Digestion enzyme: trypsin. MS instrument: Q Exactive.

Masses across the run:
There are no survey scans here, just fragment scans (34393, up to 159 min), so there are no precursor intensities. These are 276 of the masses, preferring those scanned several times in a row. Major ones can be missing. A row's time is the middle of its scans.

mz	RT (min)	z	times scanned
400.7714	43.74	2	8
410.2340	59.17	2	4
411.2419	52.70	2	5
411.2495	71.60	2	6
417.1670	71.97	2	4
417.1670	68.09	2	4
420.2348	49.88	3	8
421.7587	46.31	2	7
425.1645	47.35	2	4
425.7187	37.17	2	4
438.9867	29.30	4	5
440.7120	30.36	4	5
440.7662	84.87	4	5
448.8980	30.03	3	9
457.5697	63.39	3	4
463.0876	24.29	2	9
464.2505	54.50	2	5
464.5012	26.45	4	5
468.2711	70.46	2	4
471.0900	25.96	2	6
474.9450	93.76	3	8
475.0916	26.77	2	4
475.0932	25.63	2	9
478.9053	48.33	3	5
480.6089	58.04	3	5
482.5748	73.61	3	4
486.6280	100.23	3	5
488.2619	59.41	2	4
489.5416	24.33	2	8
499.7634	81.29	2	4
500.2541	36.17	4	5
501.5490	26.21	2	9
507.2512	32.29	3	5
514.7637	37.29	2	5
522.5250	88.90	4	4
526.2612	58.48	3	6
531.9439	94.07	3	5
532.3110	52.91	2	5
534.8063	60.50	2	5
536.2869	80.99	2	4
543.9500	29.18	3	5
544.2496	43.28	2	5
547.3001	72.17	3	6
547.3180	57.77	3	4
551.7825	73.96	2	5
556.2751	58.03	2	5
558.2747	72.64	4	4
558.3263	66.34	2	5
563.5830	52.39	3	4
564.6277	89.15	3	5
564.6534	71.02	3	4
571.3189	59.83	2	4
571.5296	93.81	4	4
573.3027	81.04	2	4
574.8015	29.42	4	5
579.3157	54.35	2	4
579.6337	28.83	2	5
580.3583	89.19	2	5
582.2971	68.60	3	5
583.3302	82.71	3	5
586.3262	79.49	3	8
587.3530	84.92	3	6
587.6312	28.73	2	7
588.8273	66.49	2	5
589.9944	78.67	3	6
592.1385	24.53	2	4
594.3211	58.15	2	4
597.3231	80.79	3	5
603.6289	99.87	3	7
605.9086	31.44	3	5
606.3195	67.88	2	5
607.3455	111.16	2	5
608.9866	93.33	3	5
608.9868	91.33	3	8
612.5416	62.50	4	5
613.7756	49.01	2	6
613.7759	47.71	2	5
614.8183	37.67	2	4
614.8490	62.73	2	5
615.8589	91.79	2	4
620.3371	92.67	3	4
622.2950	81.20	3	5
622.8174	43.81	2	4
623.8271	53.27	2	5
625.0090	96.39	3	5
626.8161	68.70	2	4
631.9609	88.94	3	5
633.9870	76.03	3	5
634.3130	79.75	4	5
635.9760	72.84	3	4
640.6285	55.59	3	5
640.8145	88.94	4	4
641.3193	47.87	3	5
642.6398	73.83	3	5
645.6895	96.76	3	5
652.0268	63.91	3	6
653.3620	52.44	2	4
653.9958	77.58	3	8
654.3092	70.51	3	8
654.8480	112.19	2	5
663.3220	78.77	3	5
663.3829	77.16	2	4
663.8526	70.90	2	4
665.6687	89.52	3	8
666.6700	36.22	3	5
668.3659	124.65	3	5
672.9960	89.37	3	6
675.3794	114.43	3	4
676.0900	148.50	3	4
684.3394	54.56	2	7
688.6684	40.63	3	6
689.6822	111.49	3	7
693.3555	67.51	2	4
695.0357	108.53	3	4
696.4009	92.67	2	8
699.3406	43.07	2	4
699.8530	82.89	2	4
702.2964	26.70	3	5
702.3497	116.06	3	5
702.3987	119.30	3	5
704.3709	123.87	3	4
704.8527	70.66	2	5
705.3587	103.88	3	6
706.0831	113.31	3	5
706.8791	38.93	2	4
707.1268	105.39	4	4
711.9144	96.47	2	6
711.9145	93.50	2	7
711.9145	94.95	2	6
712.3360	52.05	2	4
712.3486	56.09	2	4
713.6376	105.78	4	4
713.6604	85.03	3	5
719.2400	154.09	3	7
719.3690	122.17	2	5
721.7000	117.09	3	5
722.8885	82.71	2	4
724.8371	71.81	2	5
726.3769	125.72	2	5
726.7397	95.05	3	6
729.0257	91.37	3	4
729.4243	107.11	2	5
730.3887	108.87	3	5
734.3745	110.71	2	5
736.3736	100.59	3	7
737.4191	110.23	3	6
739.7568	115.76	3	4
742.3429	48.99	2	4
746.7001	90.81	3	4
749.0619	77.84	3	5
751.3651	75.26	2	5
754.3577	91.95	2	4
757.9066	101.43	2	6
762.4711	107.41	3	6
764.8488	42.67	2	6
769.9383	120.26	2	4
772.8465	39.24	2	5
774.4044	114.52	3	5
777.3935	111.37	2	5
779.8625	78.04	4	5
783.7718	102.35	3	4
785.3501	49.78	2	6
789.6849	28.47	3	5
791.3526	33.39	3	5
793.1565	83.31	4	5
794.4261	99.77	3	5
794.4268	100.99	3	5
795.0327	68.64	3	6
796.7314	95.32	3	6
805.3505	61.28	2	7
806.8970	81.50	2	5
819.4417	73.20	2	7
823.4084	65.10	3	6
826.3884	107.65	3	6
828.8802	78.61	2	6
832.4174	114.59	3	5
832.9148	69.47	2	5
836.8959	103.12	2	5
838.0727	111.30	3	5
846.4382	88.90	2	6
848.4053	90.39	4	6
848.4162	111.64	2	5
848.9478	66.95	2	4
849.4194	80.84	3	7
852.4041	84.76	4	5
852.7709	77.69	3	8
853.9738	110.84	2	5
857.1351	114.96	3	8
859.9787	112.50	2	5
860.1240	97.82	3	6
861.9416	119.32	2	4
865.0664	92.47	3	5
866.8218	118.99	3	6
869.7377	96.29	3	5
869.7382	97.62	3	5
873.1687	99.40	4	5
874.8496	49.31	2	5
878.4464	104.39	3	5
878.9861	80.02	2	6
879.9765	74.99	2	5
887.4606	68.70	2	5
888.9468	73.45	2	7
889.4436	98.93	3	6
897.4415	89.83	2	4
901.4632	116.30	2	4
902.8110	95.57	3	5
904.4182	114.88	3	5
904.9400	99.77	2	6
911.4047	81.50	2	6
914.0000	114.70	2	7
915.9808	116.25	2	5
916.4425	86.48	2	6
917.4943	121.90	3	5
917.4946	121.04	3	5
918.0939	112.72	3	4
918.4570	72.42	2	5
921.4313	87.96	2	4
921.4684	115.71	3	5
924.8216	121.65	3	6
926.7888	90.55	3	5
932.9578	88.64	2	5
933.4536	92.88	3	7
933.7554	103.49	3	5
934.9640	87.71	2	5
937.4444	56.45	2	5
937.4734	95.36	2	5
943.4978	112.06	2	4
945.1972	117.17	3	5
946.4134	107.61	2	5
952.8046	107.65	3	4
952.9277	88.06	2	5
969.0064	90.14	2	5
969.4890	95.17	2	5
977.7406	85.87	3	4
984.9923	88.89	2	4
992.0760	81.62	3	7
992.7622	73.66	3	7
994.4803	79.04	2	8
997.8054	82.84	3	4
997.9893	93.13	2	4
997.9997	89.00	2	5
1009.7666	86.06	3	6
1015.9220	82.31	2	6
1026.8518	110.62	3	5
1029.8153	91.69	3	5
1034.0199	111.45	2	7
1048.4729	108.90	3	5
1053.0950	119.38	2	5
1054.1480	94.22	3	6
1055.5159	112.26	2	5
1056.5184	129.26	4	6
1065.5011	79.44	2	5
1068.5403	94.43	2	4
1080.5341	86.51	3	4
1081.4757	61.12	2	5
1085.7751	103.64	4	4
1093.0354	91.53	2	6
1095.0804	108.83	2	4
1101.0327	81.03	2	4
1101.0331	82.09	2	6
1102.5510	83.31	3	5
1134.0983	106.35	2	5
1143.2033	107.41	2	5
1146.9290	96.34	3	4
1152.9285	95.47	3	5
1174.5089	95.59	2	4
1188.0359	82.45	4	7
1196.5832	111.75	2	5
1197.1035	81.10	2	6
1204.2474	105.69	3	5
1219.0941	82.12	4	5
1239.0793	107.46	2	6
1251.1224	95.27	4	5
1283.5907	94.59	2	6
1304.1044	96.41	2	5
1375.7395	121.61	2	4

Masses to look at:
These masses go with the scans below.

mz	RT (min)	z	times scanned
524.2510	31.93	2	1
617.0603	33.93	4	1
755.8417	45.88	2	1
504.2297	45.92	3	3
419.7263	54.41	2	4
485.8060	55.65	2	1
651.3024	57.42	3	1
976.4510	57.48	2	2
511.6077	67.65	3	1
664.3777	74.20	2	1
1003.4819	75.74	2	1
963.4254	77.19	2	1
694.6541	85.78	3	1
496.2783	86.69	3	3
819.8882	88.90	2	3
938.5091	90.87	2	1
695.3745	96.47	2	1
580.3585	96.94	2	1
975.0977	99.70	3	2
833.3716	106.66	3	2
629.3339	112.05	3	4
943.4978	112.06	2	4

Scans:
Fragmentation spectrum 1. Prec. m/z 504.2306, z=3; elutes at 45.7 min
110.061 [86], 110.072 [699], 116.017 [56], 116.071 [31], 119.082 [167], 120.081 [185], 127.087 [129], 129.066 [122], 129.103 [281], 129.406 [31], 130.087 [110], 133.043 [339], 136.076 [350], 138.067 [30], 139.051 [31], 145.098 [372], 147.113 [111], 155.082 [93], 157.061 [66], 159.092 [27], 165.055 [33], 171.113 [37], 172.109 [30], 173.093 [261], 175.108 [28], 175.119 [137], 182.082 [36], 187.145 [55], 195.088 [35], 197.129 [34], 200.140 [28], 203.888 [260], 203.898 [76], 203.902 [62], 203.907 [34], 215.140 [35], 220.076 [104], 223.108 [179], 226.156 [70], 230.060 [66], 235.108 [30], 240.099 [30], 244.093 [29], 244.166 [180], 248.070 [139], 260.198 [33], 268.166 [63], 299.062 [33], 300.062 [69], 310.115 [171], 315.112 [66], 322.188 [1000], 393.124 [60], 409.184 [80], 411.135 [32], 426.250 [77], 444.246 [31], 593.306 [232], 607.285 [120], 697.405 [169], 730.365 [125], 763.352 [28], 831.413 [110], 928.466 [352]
Fragment assignments:
- 175.119: y1 +R
- 322.188: y2 +F
- 593.306: y5 +GVD
- 730.365: y6 +H
- 831.413: y7 +T
- 928.466: y8 +P
- 173.093: b2 +AT
- 155.082: b2-18
- 315.112: b3-18
- 145.098: a2
- 195.088: internal-HG
- 220.076: internal-C(cam)S-28
- 230.060: internal-C(cam)S-18
- 248.070: internal-C(cam)S
- 393.124: internal-C(cam)SY-18
- 409.184: internal-HGVD
- 411.135: internal-C(cam)SY
- 607.285: internal-PTHGVD
- 110.072: immonium H
- 120.081: immonium F
- 133.043: immonium C(cam)
- 136.076: immonium Y
Call: ATC(cam)SYPTHGVDFR, probability 99%

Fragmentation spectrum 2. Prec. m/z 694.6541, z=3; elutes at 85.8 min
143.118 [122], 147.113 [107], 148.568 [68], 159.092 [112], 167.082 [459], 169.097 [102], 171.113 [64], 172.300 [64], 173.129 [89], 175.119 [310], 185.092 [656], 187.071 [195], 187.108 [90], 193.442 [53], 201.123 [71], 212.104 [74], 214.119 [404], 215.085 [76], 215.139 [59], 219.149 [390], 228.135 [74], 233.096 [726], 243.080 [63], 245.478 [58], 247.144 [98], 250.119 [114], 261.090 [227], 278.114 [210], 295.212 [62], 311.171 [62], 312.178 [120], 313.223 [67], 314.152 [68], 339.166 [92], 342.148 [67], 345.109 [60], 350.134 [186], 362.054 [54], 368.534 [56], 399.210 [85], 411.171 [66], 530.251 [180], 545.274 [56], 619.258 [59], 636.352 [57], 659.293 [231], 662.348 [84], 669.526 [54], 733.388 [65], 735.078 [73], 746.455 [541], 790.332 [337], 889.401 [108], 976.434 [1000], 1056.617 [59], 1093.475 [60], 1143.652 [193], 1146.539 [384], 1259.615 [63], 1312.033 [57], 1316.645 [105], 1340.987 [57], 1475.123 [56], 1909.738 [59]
Fragment assignments:
- 175.119: y1 +R
- 312.178: y2 +H
- 399.210: y3 +S
- 530.251: y4 +M
- 659.293: y5 +E
- 790.332: y6 +M
- 889.401: y7 +V
- 976.434: y8 +S
- 1146.539: y10 +GI
- 1259.615: y11 +L
- 1316.645: y12 +G
- 261.090: b2 +EM
- 243.080: b2-18
- 342.148: b3-18
- 619.258: b5-18
- 233.096: a2
- 143.118: internal-GL-28
- 169.097: internal-SV-18
- 171.113: internal-GL
- 173.129: internal-IS-28
- 187.071: internal-EG
- 187.108: internal-SV
- 201.123: internal-IS
- 214.119: internal-VN
- 228.135: internal-GLG
- 250.119: internal-NY-28
- 278.114: internal-NY
- 350.134: internal-YEG
Call: EMVNYEGLGISVMEMSHR, probability 99%

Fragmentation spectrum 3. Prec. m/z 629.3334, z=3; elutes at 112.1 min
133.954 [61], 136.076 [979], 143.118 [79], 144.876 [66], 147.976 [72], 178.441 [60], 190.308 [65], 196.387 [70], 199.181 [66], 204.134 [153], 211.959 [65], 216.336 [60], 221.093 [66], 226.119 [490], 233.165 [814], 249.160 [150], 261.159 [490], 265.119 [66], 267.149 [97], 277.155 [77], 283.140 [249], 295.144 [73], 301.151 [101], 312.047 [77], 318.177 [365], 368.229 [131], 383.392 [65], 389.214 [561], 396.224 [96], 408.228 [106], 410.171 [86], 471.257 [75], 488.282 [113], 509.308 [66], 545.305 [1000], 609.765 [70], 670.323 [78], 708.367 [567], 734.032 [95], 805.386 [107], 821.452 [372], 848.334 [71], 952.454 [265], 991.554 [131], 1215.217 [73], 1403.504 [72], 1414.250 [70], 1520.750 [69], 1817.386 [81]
Fragment assignments:
- 204.134: y2 +GK
- 318.177: y3 +N
- 389.214: y4 +A
- 488.282: y5 +V
- 545.305: y6 +G
- 708.367: y7 +Y
- 821.452: y8 +L
- 991.554: y10 +GI
- 261.159: b2 +FL
- 408.228: b3 +F
- 670.323: b5 +FD
- 952.454: b8 +PQG
- 301.151: y3-17
- 471.257: y5-17
- 233.165: a2
- 221.093: internal-YG
- 226.119: internal-PQ
- 249.160: internal-LY-28
- 267.149: internal-FF-28
- 277.155: internal-LY
- 283.140: internal-PQG
- 295.144: internal-FF
- 396.224: internal-PQGI
- 410.171: internal-FFD
- 509.308: internal-PQGIL
- 136.076: immonium Y
Call: FLFFDPQGILYGVANGK, probability 99%

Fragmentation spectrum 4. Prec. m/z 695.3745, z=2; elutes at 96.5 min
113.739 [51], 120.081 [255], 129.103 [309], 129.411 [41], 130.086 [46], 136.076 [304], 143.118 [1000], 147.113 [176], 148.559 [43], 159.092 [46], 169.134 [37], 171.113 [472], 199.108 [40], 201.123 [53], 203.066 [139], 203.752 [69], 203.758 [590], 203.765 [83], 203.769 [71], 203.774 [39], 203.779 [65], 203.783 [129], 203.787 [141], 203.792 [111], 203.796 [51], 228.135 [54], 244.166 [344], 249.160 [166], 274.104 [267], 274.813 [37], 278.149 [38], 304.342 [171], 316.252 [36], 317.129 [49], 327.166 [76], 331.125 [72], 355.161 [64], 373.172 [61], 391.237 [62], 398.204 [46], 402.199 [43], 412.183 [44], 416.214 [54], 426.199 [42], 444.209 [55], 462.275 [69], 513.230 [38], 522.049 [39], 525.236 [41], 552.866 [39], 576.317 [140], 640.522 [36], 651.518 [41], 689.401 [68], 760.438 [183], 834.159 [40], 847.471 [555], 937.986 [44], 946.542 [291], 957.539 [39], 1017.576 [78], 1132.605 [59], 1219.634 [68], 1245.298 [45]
Fragment assignments:
- 147.113: y1 +K
- 391.237: y3 +ML
- 462.275: y4 +A
- 576.317: y5 +N
- 689.401: y6 +L
- 760.438: y7 +A
- 847.471: y8 +S
- 946.542: y9 +V
- 1017.576: y10 +A
- 1132.605: y11 +D
- 1219.634: y12 +S
- 171.113: b2 +GI
- 373.172: b4 +SD
- 444.209: b5 +A
- 129.103: y1-18
- 130.086: y1-17
- 355.161: b4-18
- 426.199: b5-18
- 143.118: a2
- 416.214: a5
- 201.123: internal-IS
- 203.066: internal-SD
- 228.135: internal-LN
- 274.104: internal-SDA
- 317.129: internal-NAM
Call: GISDAVSALNAMLK, probability 99%

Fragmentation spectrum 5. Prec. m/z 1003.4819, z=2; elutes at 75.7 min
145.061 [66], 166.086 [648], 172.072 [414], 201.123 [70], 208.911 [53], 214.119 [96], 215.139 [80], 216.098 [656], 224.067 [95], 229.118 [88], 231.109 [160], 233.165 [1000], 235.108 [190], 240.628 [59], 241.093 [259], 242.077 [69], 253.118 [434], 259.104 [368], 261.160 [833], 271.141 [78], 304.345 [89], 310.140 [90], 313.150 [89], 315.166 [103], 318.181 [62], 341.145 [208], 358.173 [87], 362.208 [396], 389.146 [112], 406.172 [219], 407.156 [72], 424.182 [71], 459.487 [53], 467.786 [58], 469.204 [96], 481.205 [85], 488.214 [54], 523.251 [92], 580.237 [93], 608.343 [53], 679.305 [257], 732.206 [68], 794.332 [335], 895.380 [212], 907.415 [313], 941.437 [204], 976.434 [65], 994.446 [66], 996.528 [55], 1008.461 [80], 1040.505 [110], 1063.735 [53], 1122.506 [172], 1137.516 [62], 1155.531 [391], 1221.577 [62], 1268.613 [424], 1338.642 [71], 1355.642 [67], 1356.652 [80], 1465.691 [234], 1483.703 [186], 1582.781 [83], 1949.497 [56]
Fragment assignments:
- 166.086: y1 +F
- 253.118: y2 +S
- 310.140: y3 +G
- 424.182: y4 +N
- 523.251: y5 +V
- 261.160: b2 +FL
- 362.208: b3 +T
- 941.437: b8
- 1040.505: b9 +V
- 1155.531: b10 +D
- 1268.613: b11 +I
- 1355.642: b12 +S
- 1483.703: b13 +Q
- 1582.781: b14 +V
- 235.108: y2-18
- 406.172: y4-18
- 407.156: y4-17
- 1137.516: b10-18
- 1465.691: b13-18
- 233.165: a2
- 145.061: internal-GS
- 172.072: internal-NG
- 201.123: internal-IS
- 214.119: internal-VN
- 215.139: internal-LT
- 216.098: internal-SQ
- 229.118: internal-EV
- 241.093: internal-NGS-18
- 259.104: internal-NGS
- 271.141: internal-VNG
- 315.166: internal-SQV
- 358.173: internal-VNGS
- 481.205: internal-HEVD
- 580.237: internal-PSEHE
- 679.305: internal-PSEHEV
- 1356.652: b12 isotope
Call: FLTPSEHEVDISQVNGSF, probability 99%

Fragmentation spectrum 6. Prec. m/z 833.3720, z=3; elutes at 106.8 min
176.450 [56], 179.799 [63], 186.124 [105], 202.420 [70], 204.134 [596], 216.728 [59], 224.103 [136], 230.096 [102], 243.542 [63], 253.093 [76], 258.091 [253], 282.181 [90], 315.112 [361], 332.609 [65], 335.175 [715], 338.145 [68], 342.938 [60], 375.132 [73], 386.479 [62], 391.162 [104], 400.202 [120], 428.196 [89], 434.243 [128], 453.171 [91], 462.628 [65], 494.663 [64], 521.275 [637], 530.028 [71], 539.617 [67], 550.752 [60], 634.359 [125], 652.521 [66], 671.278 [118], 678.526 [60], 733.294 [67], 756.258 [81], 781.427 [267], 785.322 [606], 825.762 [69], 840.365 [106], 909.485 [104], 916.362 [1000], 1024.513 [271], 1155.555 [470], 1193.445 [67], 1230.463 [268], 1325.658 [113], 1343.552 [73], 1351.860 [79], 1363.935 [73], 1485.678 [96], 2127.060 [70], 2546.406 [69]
Fragment assignments:
- 204.134: y2 +GK
- 335.175: y3 +M
- 434.243: y4 +V
- 521.275: y5 +S
- 634.359: y6 +I
- 781.427: y7 +F
- 909.485: y8 +Q
- 1024.513: y9 +D
- 1155.555: y10 +M
- 1325.658: y12 +GI
- 1485.678: y13 +C(cam)
- 338.145: b3 +AEH
- 453.171: b4 +D
- 671.278: b6 +FA
- 785.322: b7 +N
- 916.362: b8 +M
- 1230.463: b11 +PC(cam)G
- 1343.552: b12 +I
- 186.124: y2-18
- 230.096: internal-PC(cam)-28
- 253.093: internal-HD
- 258.091: internal-PC(cam)
- 315.112: internal-PC(cam)G
- 375.132: internal-MDQ
- 391.162: internal-DQF
- 428.196: internal-PC(cam)GI
Call: AEHDFANMPC(cam)GIMDQFISVMGK, probability 99%

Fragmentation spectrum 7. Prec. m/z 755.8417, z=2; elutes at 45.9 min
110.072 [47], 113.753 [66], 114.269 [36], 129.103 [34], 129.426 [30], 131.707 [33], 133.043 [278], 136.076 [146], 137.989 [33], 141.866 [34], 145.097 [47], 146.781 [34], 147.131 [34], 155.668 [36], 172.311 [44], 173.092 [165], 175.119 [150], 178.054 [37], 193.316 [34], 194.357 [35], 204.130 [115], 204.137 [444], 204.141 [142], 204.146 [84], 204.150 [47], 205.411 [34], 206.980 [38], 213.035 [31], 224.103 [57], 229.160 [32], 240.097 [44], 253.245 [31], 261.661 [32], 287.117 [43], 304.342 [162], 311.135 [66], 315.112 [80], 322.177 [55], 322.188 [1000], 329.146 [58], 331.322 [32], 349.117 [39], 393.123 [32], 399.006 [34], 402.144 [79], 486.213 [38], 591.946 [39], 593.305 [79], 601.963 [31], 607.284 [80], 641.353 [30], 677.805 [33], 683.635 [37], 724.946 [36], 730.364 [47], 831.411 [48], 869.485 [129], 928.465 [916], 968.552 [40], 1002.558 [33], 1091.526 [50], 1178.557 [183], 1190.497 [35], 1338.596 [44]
The same neutral mass as scan 1, in a different charge state and at about the same time. Recurring here: scan 1's b2, y1, y2, y5, y6, y7 and y8.
Fragment assignments:
- 175.119: y1 +R
- 322.188: y2 +F
- 593.305: y5 +GVD
- 730.364: y6 +H
- 831.411: y7 +T
- 928.465: y8 +P
- 1091.526: y9 +Y
- 1178.557: y10 +S
- 1338.596: y11 +C(cam)
- 173.092: b2 +AT
- 315.112: b3-18
- 402.144: b4-18
- 145.097: a2
- 349.117: internal-TC(cam)S
- 607.284: internal-PTHGVD
- 110.072: immonium H
- 133.043: immonium C(cam)
- 136.076: immonium Y
Call: ATC(cam)SYPTHGVDFR, probability 99%

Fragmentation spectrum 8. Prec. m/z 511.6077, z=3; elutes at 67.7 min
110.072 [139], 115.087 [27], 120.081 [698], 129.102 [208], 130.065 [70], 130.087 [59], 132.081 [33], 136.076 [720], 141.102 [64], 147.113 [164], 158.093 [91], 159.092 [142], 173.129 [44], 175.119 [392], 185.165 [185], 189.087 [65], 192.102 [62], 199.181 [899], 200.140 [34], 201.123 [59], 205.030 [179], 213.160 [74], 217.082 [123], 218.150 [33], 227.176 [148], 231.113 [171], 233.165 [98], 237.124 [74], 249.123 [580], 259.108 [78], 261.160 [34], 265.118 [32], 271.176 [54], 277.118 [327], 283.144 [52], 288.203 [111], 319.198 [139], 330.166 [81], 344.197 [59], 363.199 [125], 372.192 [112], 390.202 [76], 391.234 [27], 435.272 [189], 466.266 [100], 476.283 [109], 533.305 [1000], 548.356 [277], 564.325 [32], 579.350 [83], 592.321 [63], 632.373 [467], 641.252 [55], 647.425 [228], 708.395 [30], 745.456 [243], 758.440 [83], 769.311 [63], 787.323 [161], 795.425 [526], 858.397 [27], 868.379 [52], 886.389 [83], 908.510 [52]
Fragment assignments:
- 175.119: y1 +R
- 288.203: y2 +I
- 435.272: y3 +F
- 548.356: y4 +L
- 647.425: y5 +V
- 787.323: b6
- 886.389: b7 +V
- 158.093: y1-17
- 271.176: y2-17
- 641.252: b5-18
- 769.311: b6-18
- 868.379: b7-18
- 858.397: a7
- 120.081: immonium F
Call: EERDEQVVLFIR, probability 99%

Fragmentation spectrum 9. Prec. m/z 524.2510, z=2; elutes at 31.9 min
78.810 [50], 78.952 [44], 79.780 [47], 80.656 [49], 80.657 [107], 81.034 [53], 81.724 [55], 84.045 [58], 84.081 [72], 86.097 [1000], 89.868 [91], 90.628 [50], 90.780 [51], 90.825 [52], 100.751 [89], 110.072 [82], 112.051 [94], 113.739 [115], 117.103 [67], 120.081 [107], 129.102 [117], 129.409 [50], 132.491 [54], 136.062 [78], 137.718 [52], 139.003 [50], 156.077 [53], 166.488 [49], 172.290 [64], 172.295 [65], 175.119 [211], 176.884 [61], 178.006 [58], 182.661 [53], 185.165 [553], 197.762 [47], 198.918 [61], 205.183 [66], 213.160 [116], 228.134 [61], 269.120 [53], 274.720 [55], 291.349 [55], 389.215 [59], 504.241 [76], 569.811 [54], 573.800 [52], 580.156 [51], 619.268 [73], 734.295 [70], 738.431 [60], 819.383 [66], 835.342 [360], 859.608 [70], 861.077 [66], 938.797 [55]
Fragment assignments:
- 175.119: y1 +R
- 389.215: y3 +VD
- 504.241: y4 +D
- 619.268: y5 +D
- 734.295: y6 +D
- 835.342: y7 +T
- 213.160: b2 +VI
- 185.165: a2
- 86.097: immonium L/I
Call: VITDDDVDR, probability 99%

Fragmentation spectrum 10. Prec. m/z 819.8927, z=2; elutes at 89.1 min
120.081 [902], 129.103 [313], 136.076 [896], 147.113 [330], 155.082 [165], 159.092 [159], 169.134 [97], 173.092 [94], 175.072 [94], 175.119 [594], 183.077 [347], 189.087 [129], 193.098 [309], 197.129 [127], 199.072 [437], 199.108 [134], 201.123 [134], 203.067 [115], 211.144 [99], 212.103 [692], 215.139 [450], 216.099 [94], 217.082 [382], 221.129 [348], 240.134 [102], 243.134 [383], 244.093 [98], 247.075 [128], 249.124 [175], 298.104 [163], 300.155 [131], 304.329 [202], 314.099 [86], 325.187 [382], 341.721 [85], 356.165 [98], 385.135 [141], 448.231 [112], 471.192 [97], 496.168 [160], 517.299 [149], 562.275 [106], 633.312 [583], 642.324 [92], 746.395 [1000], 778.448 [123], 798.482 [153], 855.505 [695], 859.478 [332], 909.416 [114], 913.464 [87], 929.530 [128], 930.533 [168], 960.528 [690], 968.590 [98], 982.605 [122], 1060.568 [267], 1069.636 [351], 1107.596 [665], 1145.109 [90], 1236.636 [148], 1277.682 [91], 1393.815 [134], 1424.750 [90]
Fragment assignments:
- 175.119: y1 +R
- 448.231: y3 +SW
- 562.275: y4 +N
- 633.312: y5 +A
- 746.395: y6 +L
- 859.478: y7 +I
- 960.528: y8 +T
- 1107.596: y9 +F
- 1236.636: y10 +E
- 183.077: b2-18
- 298.104: b3-18
- 385.135: b4-18
- 173.092: a2
- 120.081: immonium F
- 159.092: immonium W
Call: EADSEFTILANSWR, probability 99%

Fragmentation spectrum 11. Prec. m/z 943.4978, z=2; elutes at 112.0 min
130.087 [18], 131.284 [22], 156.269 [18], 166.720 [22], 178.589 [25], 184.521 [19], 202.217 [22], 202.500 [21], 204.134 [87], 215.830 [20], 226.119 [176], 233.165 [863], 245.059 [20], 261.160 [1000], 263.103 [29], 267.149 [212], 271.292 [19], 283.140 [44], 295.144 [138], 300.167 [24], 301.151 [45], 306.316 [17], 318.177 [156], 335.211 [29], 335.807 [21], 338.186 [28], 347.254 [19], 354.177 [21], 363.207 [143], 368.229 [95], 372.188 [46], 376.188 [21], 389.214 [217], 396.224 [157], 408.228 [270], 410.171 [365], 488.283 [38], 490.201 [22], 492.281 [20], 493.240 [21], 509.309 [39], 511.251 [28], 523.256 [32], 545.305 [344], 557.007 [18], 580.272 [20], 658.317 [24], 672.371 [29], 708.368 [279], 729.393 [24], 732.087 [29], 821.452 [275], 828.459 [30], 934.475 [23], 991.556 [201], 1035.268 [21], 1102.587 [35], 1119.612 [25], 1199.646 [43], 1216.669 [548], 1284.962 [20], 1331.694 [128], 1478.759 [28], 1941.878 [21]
The same neutral mass as scan 3, at another charge and at about the same time. Shared peaks include that scan's y2, y3, y4, y5, y6, y7, y8 and y10.
Fragment assignments:
- 204.134: y2 +GK
- 318.177: y3 +N
- 389.214: y4 +A
- 488.283: y5 +V
- 545.305: y6 +G
- 708.368: y7 +Y
- 821.452: y8 +L
- 991.556: y10 +GI
- 1119.612: y11 +Q
- 1216.669: y12 +P
- 1331.694: y13 +D
- 1478.759: y14 +F
- 261.160: b2 +FL
- 408.228: b3 +F
- 130.087: y1-17
- 300.167: y3-18
- 301.151: y3-17
- 372.188: y4-17
- 1102.587: y11-17
- 1199.646: y12-17
- 233.165: a2
- 226.119: internal-PQ
- 263.103: internal-FD
- 267.149: internal-FF-28
- 283.140: internal-PQG
- 295.144: internal-FF
- 396.224: internal-PQGI
- 410.171: internal-FFD
- 509.309: internal-PQGIL
- 523.256: internal-LFFD
- 672.371: internal-PQGILY
Call: FLFFDPQGILYGVANGK, probability 99%

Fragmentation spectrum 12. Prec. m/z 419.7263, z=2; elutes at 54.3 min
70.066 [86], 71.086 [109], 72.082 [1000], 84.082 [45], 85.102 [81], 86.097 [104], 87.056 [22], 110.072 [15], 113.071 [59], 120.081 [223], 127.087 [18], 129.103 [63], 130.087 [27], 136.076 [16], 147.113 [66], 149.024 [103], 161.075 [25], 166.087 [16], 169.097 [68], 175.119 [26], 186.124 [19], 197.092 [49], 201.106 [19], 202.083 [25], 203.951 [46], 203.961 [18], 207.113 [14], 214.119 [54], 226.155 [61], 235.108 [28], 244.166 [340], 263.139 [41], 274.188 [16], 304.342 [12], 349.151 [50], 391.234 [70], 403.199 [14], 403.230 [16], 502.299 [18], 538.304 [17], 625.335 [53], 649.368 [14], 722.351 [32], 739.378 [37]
Fragment assignments:
- 147.113: y1 +K
- 244.166: y2 +P
- 391.234: y3 +F
- 538.304: y4 +F
- 625.335: y5 +S
- 739.378: y6 +N
- 214.119: b2 +VN
- 129.103: y1-18
- 130.087: y1-17
- 226.155: y2-18
- 722.351: y6-17
- 197.092: b2-17
- 186.124: a2
- 202.083: internal-NS
- 207.113: internal-SF-28
- 235.108: internal-SF
- 349.151: internal-NSF
- 70.066: immonium P
- 72.082: immonium V
- 84.082: immonium K-17
- 87.056: immonium N
- 120.081: immonium F
Call: VNSFFPK, probability 99%

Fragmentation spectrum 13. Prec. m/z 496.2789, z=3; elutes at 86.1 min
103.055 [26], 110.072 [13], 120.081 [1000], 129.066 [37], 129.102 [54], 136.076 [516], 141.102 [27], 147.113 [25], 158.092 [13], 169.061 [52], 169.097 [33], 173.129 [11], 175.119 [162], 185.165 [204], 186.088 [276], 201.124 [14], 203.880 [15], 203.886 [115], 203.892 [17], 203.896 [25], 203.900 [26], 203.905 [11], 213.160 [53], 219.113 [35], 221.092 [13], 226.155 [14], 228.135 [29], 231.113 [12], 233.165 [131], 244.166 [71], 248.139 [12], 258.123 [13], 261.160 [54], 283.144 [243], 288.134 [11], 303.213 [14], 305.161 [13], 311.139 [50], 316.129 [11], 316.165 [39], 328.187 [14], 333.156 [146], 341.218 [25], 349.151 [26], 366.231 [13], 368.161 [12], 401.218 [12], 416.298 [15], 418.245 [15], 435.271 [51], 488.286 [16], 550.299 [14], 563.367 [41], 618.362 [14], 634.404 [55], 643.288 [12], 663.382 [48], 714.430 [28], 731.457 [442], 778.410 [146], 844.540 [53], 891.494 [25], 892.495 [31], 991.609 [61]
Fragment assignments:
- 175.119: y1 +R
- 303.213: y2 +K
- 416.298: y3 +L
- 563.367: y4 +F
- 634.404: y5 +A
- 731.457: y6 +P
- 366.231: y6^2
- 844.540: y7 +L
- 991.609: y8 +F
- 311.139: b2 +FY
- 368.161: b3 +G
- 643.288: b5 +QF
- 158.092: y1-17
- 714.430: y6-17
- 283.144: a2
- 141.102: internal-PA-28
- 169.097: internal-PA
- 186.088: internal-GQ
- 219.113: internal-AF
- 221.092: internal-YG
- 233.165: internal-FL-28
- 261.160: internal-FL
- 316.165: internal-PAF
- 333.156: internal-GQF
- 349.151: internal-YGQ
- 120.081: immonium F
- 136.076: immonium Y
Call: FYGQFLPAFLKR, probability 99%

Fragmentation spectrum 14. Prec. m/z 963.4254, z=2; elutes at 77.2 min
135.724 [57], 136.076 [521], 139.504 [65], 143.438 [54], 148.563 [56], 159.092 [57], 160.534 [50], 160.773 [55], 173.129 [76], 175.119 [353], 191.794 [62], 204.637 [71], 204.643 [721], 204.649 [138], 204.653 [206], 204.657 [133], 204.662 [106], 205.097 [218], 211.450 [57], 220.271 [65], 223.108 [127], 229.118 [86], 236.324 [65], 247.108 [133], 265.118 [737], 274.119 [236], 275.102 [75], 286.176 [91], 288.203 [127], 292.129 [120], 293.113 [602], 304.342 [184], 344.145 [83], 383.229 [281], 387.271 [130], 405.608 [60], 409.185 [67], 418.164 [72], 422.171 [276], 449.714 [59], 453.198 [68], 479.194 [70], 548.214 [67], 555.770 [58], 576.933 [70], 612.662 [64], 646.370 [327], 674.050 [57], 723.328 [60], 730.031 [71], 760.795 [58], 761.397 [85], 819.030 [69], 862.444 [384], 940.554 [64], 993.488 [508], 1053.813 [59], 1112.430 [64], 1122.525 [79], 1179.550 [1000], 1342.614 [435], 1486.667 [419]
Fragment assignments:
- 175.119: y1 +R
- 288.203: y2 +I
- 387.271: y3 +V
- 646.370: y5 +C(cam)V
- 761.397: y6 +D
- 862.444: y7 +T
- 993.488: y8 +M
- 1122.525: y9 +E
- 1179.550: y10 +G
- 1342.614: y11 +Y
- 1486.667: y13 +GS
- 293.113: b2 +EY
- 275.102: b2-18
- 422.171: b3-18
- 479.194: b4-18
- 265.118: a2
- 205.097: internal-FG
- 274.119: internal-FGS-18
- 292.129: internal-FGS
- 136.076: immonium Y
Call: EYFGSYGEMTDC(cam)VVIR, probability 99%

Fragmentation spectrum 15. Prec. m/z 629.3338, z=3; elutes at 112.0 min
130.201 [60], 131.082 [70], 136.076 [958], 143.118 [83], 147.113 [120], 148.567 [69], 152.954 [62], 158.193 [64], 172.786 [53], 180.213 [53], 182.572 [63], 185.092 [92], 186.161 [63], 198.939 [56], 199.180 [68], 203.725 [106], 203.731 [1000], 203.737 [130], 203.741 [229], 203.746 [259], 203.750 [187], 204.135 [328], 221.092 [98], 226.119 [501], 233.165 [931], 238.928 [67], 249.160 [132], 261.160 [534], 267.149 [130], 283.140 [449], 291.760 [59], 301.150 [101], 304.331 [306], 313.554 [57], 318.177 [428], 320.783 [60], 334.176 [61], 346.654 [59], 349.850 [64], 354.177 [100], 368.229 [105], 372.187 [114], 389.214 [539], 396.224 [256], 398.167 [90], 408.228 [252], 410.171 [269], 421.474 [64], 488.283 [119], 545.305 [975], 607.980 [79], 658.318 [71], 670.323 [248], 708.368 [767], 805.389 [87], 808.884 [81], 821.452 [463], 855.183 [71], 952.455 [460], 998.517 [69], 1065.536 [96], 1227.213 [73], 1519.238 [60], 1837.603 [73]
The same precursor as scan 3 and at about the same time. Recurring here: scan 3's b8, y2, y3, y4, y5, y6, y7 and y8.
Fragment assignments:
- 147.113: y1 +K
- 204.135: y2 +G
- 318.177: y3 +N
- 389.214: y4 +A
- 488.283: y5 +V
- 545.305: y6 +G
- 708.368: y7 +Y
- 821.452: y8 +L
- 261.160: b2 +FL
- 408.228: b3 +F
- 670.323: b5 +FD
- 952.455: b8 +PQG
- 1065.536: b9 +I
- 301.150: y3-17
- 372.187: y4-17
- 233.165: a2
- 221.092: internal-YG
- 226.119: internal-PQ
- 283.140: internal-PQG
- 334.176: internal-LYG
- 396.224: internal-PQGI
- 398.167: internal-DPQG
- 410.171: internal-FFD
- 136.076: immonium Y
Call: FLFFDPQGILYGVANGK, probability 99%

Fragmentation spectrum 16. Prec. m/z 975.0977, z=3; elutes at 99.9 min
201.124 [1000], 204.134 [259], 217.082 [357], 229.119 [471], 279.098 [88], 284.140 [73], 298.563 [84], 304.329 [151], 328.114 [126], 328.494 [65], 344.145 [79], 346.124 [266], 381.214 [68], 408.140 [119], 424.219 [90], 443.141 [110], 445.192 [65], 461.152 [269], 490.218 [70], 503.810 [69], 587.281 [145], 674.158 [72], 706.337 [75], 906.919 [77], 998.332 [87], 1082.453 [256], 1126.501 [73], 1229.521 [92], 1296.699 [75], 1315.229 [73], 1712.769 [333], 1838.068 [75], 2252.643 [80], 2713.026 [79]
Fragment assignments:
- 204.134: y2 +GK
- 424.219: y4 +GY
- 587.281: y5 +Y
- 1082.453: y9
- 1229.521: y10 +F
- 1712.769: y14
- 229.119: b2 +DL
- 344.145: b3 +D
- 445.192: b4 +T
- 201.124: a2
- 217.082: internal-DT
- 279.098: internal-DY
- 284.140: internal-PW
- 328.114: internal-DTE-18
- 346.124: internal-DTE
- 408.140: internal-EDY
- 461.152: internal-DTED
Call: DLDTEDYYPVPWSLFHENDYGYGK, probability 90%

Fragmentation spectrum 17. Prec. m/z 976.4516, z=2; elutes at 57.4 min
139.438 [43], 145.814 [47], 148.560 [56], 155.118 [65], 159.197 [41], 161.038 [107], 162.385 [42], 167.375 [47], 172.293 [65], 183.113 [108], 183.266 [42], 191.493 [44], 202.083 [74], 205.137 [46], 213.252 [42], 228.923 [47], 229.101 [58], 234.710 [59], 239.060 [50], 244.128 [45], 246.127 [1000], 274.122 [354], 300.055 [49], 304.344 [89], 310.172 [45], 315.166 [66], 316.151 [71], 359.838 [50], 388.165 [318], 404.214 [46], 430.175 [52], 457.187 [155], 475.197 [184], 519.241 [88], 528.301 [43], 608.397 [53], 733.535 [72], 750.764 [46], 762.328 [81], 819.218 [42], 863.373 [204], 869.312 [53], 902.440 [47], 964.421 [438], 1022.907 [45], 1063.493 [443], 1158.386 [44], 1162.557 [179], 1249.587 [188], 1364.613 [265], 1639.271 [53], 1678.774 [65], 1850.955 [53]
Fragment assignments:
- 404.214: y3 +QEK
- 519.241: y4 +D
- 762.328: y6 +NE
- 863.373: y7 +T
- 964.421: y8 +T
- 1063.493: y9 +V
- 1162.557: y10 +V
- 1249.587: y11 +S
- 1364.613: y12 +D
- 1678.774: y15 +NSL
- 274.122: b2 +C(cam)I
- 388.165: b3 +N
- 475.197: b4 +S
- 457.187: b4-18
- 246.127: a2
- 202.083: internal-NS
- 315.166: internal-INS
- 316.151: internal-SLD
Call: C(cam)INSLDSVVTTNEDQEK, probability 99%

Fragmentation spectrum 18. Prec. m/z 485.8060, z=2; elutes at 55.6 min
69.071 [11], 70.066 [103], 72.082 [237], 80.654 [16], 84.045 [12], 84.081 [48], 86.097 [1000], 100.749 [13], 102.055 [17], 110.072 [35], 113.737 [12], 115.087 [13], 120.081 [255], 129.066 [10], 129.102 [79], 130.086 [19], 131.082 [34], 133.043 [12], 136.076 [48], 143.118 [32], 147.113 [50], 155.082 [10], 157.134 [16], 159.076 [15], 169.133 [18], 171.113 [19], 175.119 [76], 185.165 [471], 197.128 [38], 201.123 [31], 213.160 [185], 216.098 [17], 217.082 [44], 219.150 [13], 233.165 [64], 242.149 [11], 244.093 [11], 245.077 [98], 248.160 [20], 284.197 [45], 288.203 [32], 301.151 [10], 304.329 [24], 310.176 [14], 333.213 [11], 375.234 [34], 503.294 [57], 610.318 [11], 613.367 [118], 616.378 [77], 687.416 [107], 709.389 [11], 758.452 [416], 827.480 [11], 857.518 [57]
Fragment assignments:
- 175.119: y1 +R
- 288.203: y2 +I
- 375.234: y3 +S
- 503.294: y4 +Q
- 616.378: y5 +L
- 687.416: y6 +A
- 758.452: y7 +A
- 857.518: y8 +V
- 213.160: b2 +IV
- 284.197: b3 +A
- 185.165: a2
- 143.118: internal-VA-28
- 171.113: internal-VA
- 201.123: internal-SI
- 216.098: internal-QS
- 242.149: internal-LQ
- 72.082: immonium V
- 84.045: immonium Q-17
- 86.097: immonium L/I
Call: IVAALQSIR, probability 99%

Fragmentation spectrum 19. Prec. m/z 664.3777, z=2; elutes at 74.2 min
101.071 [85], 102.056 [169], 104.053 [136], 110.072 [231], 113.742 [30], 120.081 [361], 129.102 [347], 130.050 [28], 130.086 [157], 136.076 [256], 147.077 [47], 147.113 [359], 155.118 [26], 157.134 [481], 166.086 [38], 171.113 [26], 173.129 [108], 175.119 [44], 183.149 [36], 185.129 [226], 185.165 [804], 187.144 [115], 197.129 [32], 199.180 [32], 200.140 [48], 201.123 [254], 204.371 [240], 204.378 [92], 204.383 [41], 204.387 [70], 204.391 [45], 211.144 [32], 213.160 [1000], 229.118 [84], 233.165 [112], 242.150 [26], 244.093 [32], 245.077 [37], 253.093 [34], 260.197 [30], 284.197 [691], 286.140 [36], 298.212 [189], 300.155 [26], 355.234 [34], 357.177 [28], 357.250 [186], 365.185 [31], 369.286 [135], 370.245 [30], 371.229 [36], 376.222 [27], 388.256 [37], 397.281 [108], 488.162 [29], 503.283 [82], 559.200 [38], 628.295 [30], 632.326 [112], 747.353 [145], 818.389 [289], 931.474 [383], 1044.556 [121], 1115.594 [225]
Fragment assignments:
- 147.113: y1 +K
- 260.197: y2 +L
- 388.256: y3 +Q
- 503.283: y4 +D
- 632.326: y5 +E
- 747.353: y6 +D
- 818.389: y7 +A
- 931.474: y8 +L
- 1044.556: y9 +I
- 1115.594: y10 +A
- 213.160: b2 +VL
- 284.197: b3 +A
- 397.281: b4 +I
- 129.102: y1-18
- 130.086: y1-17
- 370.245: y3-18
- 371.229: y3-17
- 185.165: a2
- 369.286: a4
- 157.134: internal-LA-28
- 185.129: internal-LA
- 242.150: internal-QL
- 244.093: internal-DQ
- 245.077: internal-DE
- 298.212: internal-LAI
- 300.155: internal-LAD
- 357.177: internal-DQL
- 488.162: internal-DEDQ
- 101.071: immonium Q
- 102.056: immonium E
Call: VLAILADEDQLK, probability 99%

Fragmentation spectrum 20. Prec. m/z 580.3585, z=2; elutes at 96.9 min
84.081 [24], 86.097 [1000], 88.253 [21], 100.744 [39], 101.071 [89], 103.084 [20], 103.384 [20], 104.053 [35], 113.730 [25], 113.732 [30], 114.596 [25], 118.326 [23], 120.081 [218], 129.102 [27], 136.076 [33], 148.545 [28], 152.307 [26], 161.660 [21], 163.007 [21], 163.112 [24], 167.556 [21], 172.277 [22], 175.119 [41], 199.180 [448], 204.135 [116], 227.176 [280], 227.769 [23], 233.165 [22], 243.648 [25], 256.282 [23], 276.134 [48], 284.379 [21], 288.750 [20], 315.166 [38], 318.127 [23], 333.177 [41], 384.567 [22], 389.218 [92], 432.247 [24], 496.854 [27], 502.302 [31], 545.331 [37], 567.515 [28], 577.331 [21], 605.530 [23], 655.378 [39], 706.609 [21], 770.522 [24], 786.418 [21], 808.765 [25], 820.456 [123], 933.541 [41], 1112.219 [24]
Fragment assignments:
- 204.135: y2 +GK
- 333.177: y3 +E
- 432.247: y4 +V
- 545.331: y5 +L
- 820.456: y7 +FQ
- 933.541: y8 +L
- 227.176: b2 +LL
- 129.102: y1-18
- 315.166: y3-18
- 655.378: y6-18
- 199.180: a2
- 276.134: internal-FQ
- 389.218: internal-LFQ
- 502.302: internal-LLFQ
- 84.081: immonium K-17
- 86.097: immonium L/I
- 101.071: immonium Q
- 120.081: immonium F
Call: LLLFQLVEGK, probability 99%

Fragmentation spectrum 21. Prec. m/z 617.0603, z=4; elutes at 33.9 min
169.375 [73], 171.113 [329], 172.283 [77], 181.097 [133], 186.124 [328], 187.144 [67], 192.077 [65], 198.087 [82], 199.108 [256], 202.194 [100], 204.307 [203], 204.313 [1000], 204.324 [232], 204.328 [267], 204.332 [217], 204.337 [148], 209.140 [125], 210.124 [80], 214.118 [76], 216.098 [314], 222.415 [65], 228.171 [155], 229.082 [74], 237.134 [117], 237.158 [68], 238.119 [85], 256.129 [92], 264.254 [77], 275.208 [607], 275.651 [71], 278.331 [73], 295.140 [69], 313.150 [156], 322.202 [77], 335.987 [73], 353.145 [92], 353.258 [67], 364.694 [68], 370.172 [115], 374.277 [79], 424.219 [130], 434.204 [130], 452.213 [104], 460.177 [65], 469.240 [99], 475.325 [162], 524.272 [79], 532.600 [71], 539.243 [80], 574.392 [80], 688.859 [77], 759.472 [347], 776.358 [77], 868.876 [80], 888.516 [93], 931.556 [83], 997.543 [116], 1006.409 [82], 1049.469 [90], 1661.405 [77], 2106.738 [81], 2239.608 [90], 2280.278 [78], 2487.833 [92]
Fragment assignments:
- 275.208: y2 +KK
- 374.277: y3 +V
- 475.325: y4 +T
- 574.392: y5 +V
- 759.472: y7 +GQ
- 888.516: y8 +E
- 469.240: b5
- 452.213: b5-17
Call: VGPTNVGSHYQGQDHEGQVTVKK, probability 90%

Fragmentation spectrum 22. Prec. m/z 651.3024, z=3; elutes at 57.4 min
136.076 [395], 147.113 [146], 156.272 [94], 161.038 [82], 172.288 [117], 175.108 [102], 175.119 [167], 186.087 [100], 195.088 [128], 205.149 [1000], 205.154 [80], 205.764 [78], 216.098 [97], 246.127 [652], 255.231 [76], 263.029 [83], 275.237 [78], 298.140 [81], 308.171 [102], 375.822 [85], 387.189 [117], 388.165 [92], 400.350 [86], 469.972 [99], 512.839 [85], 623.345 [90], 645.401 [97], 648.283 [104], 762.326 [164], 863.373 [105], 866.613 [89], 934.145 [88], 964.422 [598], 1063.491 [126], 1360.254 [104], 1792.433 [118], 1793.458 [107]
Same neutral mass as scan 17, at another charge and at about the same time. The peaks in common include scan 17's b3, y6, y7, y8 and y9.
Fragment assignments:
- 147.113: y1 +K
- 648.283: y5
- 762.326: y6 +N
- 863.373: y7 +T
- 964.422: y8 +T
- 1063.491: y9 +V
- 388.165: b3 +C(cam)IN
- 387.189: y3-17
- 246.127: a2
Call: C(cam)INSLDSVVTTNEDQEK, probability 90%

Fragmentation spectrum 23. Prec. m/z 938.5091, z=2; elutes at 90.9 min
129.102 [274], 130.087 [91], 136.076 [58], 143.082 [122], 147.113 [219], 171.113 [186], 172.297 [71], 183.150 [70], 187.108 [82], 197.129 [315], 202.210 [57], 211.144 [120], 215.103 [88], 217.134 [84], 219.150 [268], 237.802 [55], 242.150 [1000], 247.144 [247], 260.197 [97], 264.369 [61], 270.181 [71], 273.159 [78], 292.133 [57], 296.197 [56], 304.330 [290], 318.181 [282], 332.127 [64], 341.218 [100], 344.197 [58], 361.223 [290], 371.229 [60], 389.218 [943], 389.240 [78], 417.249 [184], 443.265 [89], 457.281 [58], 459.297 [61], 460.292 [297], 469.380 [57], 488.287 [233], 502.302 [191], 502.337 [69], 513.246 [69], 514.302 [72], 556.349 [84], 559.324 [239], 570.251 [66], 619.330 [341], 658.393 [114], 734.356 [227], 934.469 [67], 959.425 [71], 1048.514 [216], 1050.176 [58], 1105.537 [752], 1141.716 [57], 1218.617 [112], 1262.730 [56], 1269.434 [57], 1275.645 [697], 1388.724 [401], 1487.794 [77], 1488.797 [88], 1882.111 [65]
Fragment assignments:
- 147.113: y1 +K
- 260.197: y2 +L
- 389.240: y3 +E
- 619.330: y5 +TE
- 734.356: y6 +D
- 934.469: y8 +SL
- 1048.514: y9 +N
- 1105.537: y10 +G
- 1218.617: y11 +I
- 1275.645: y12 +G
- 1388.724: y13 +L
- 143.082: b2 +AA
- 242.150: b3 +V
- 389.218: b4 +F
- 488.287: b5 +V
- 658.393: b7 +LG
- 129.102: y1-18
- 130.087: y1-17
- 371.229: y3-18
- 361.223: a4
- 460.292: a5
- 171.113: internal-AV
- 219.150: internal-VF-28
- 247.144: internal-VF
- 270.181: internal-VLG
- 318.181: internal-AVF
- 341.218: internal-LGIG
- 417.249: internal-AVFV
- 459.297: internal-VFVL
Call: AAVFVLGIGNSLDTEELK, probability 99%

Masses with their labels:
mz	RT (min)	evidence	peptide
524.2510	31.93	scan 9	VITDDDVDR
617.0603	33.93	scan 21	VGPTNVGSHYQGQDHEGQVTVKK
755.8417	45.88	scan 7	ATC(cam)SYPTHGVDFR
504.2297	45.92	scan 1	ATC(cam)SYPTHGVDFR
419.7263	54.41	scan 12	VNSFFPK
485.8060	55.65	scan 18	IVAALQSIR
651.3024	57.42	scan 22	C(cam)INSLDSVVTTNEDQEK
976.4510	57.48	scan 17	C(cam)INSLDSVVTTNEDQEK
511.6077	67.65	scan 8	EERDEQVVLFIR
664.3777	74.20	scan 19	VLAILADEDQLK
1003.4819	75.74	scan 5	FLTPSEHEVDISQVNGSF
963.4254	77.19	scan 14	EYFGSYGEMTDC(cam)VVIR
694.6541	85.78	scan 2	EMVNYEGLGISVMEMSHR
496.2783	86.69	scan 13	FYGQFLPAFLKR
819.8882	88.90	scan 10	EADSEFTILANSWR
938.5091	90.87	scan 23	AAVFVLGIGNSLDTEELK
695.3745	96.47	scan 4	GISDAVSALNAMLK
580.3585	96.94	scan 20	LLLFQLVEGK
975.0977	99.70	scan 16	DLDTEDYYPVPWSLFHENDYGYGK
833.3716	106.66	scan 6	AEHDFANMPC(cam)GIMDQFISVMGK
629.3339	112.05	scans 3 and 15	FLFFDPQGILYGVANGK
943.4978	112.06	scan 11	FLFFDPQGILYGVANGK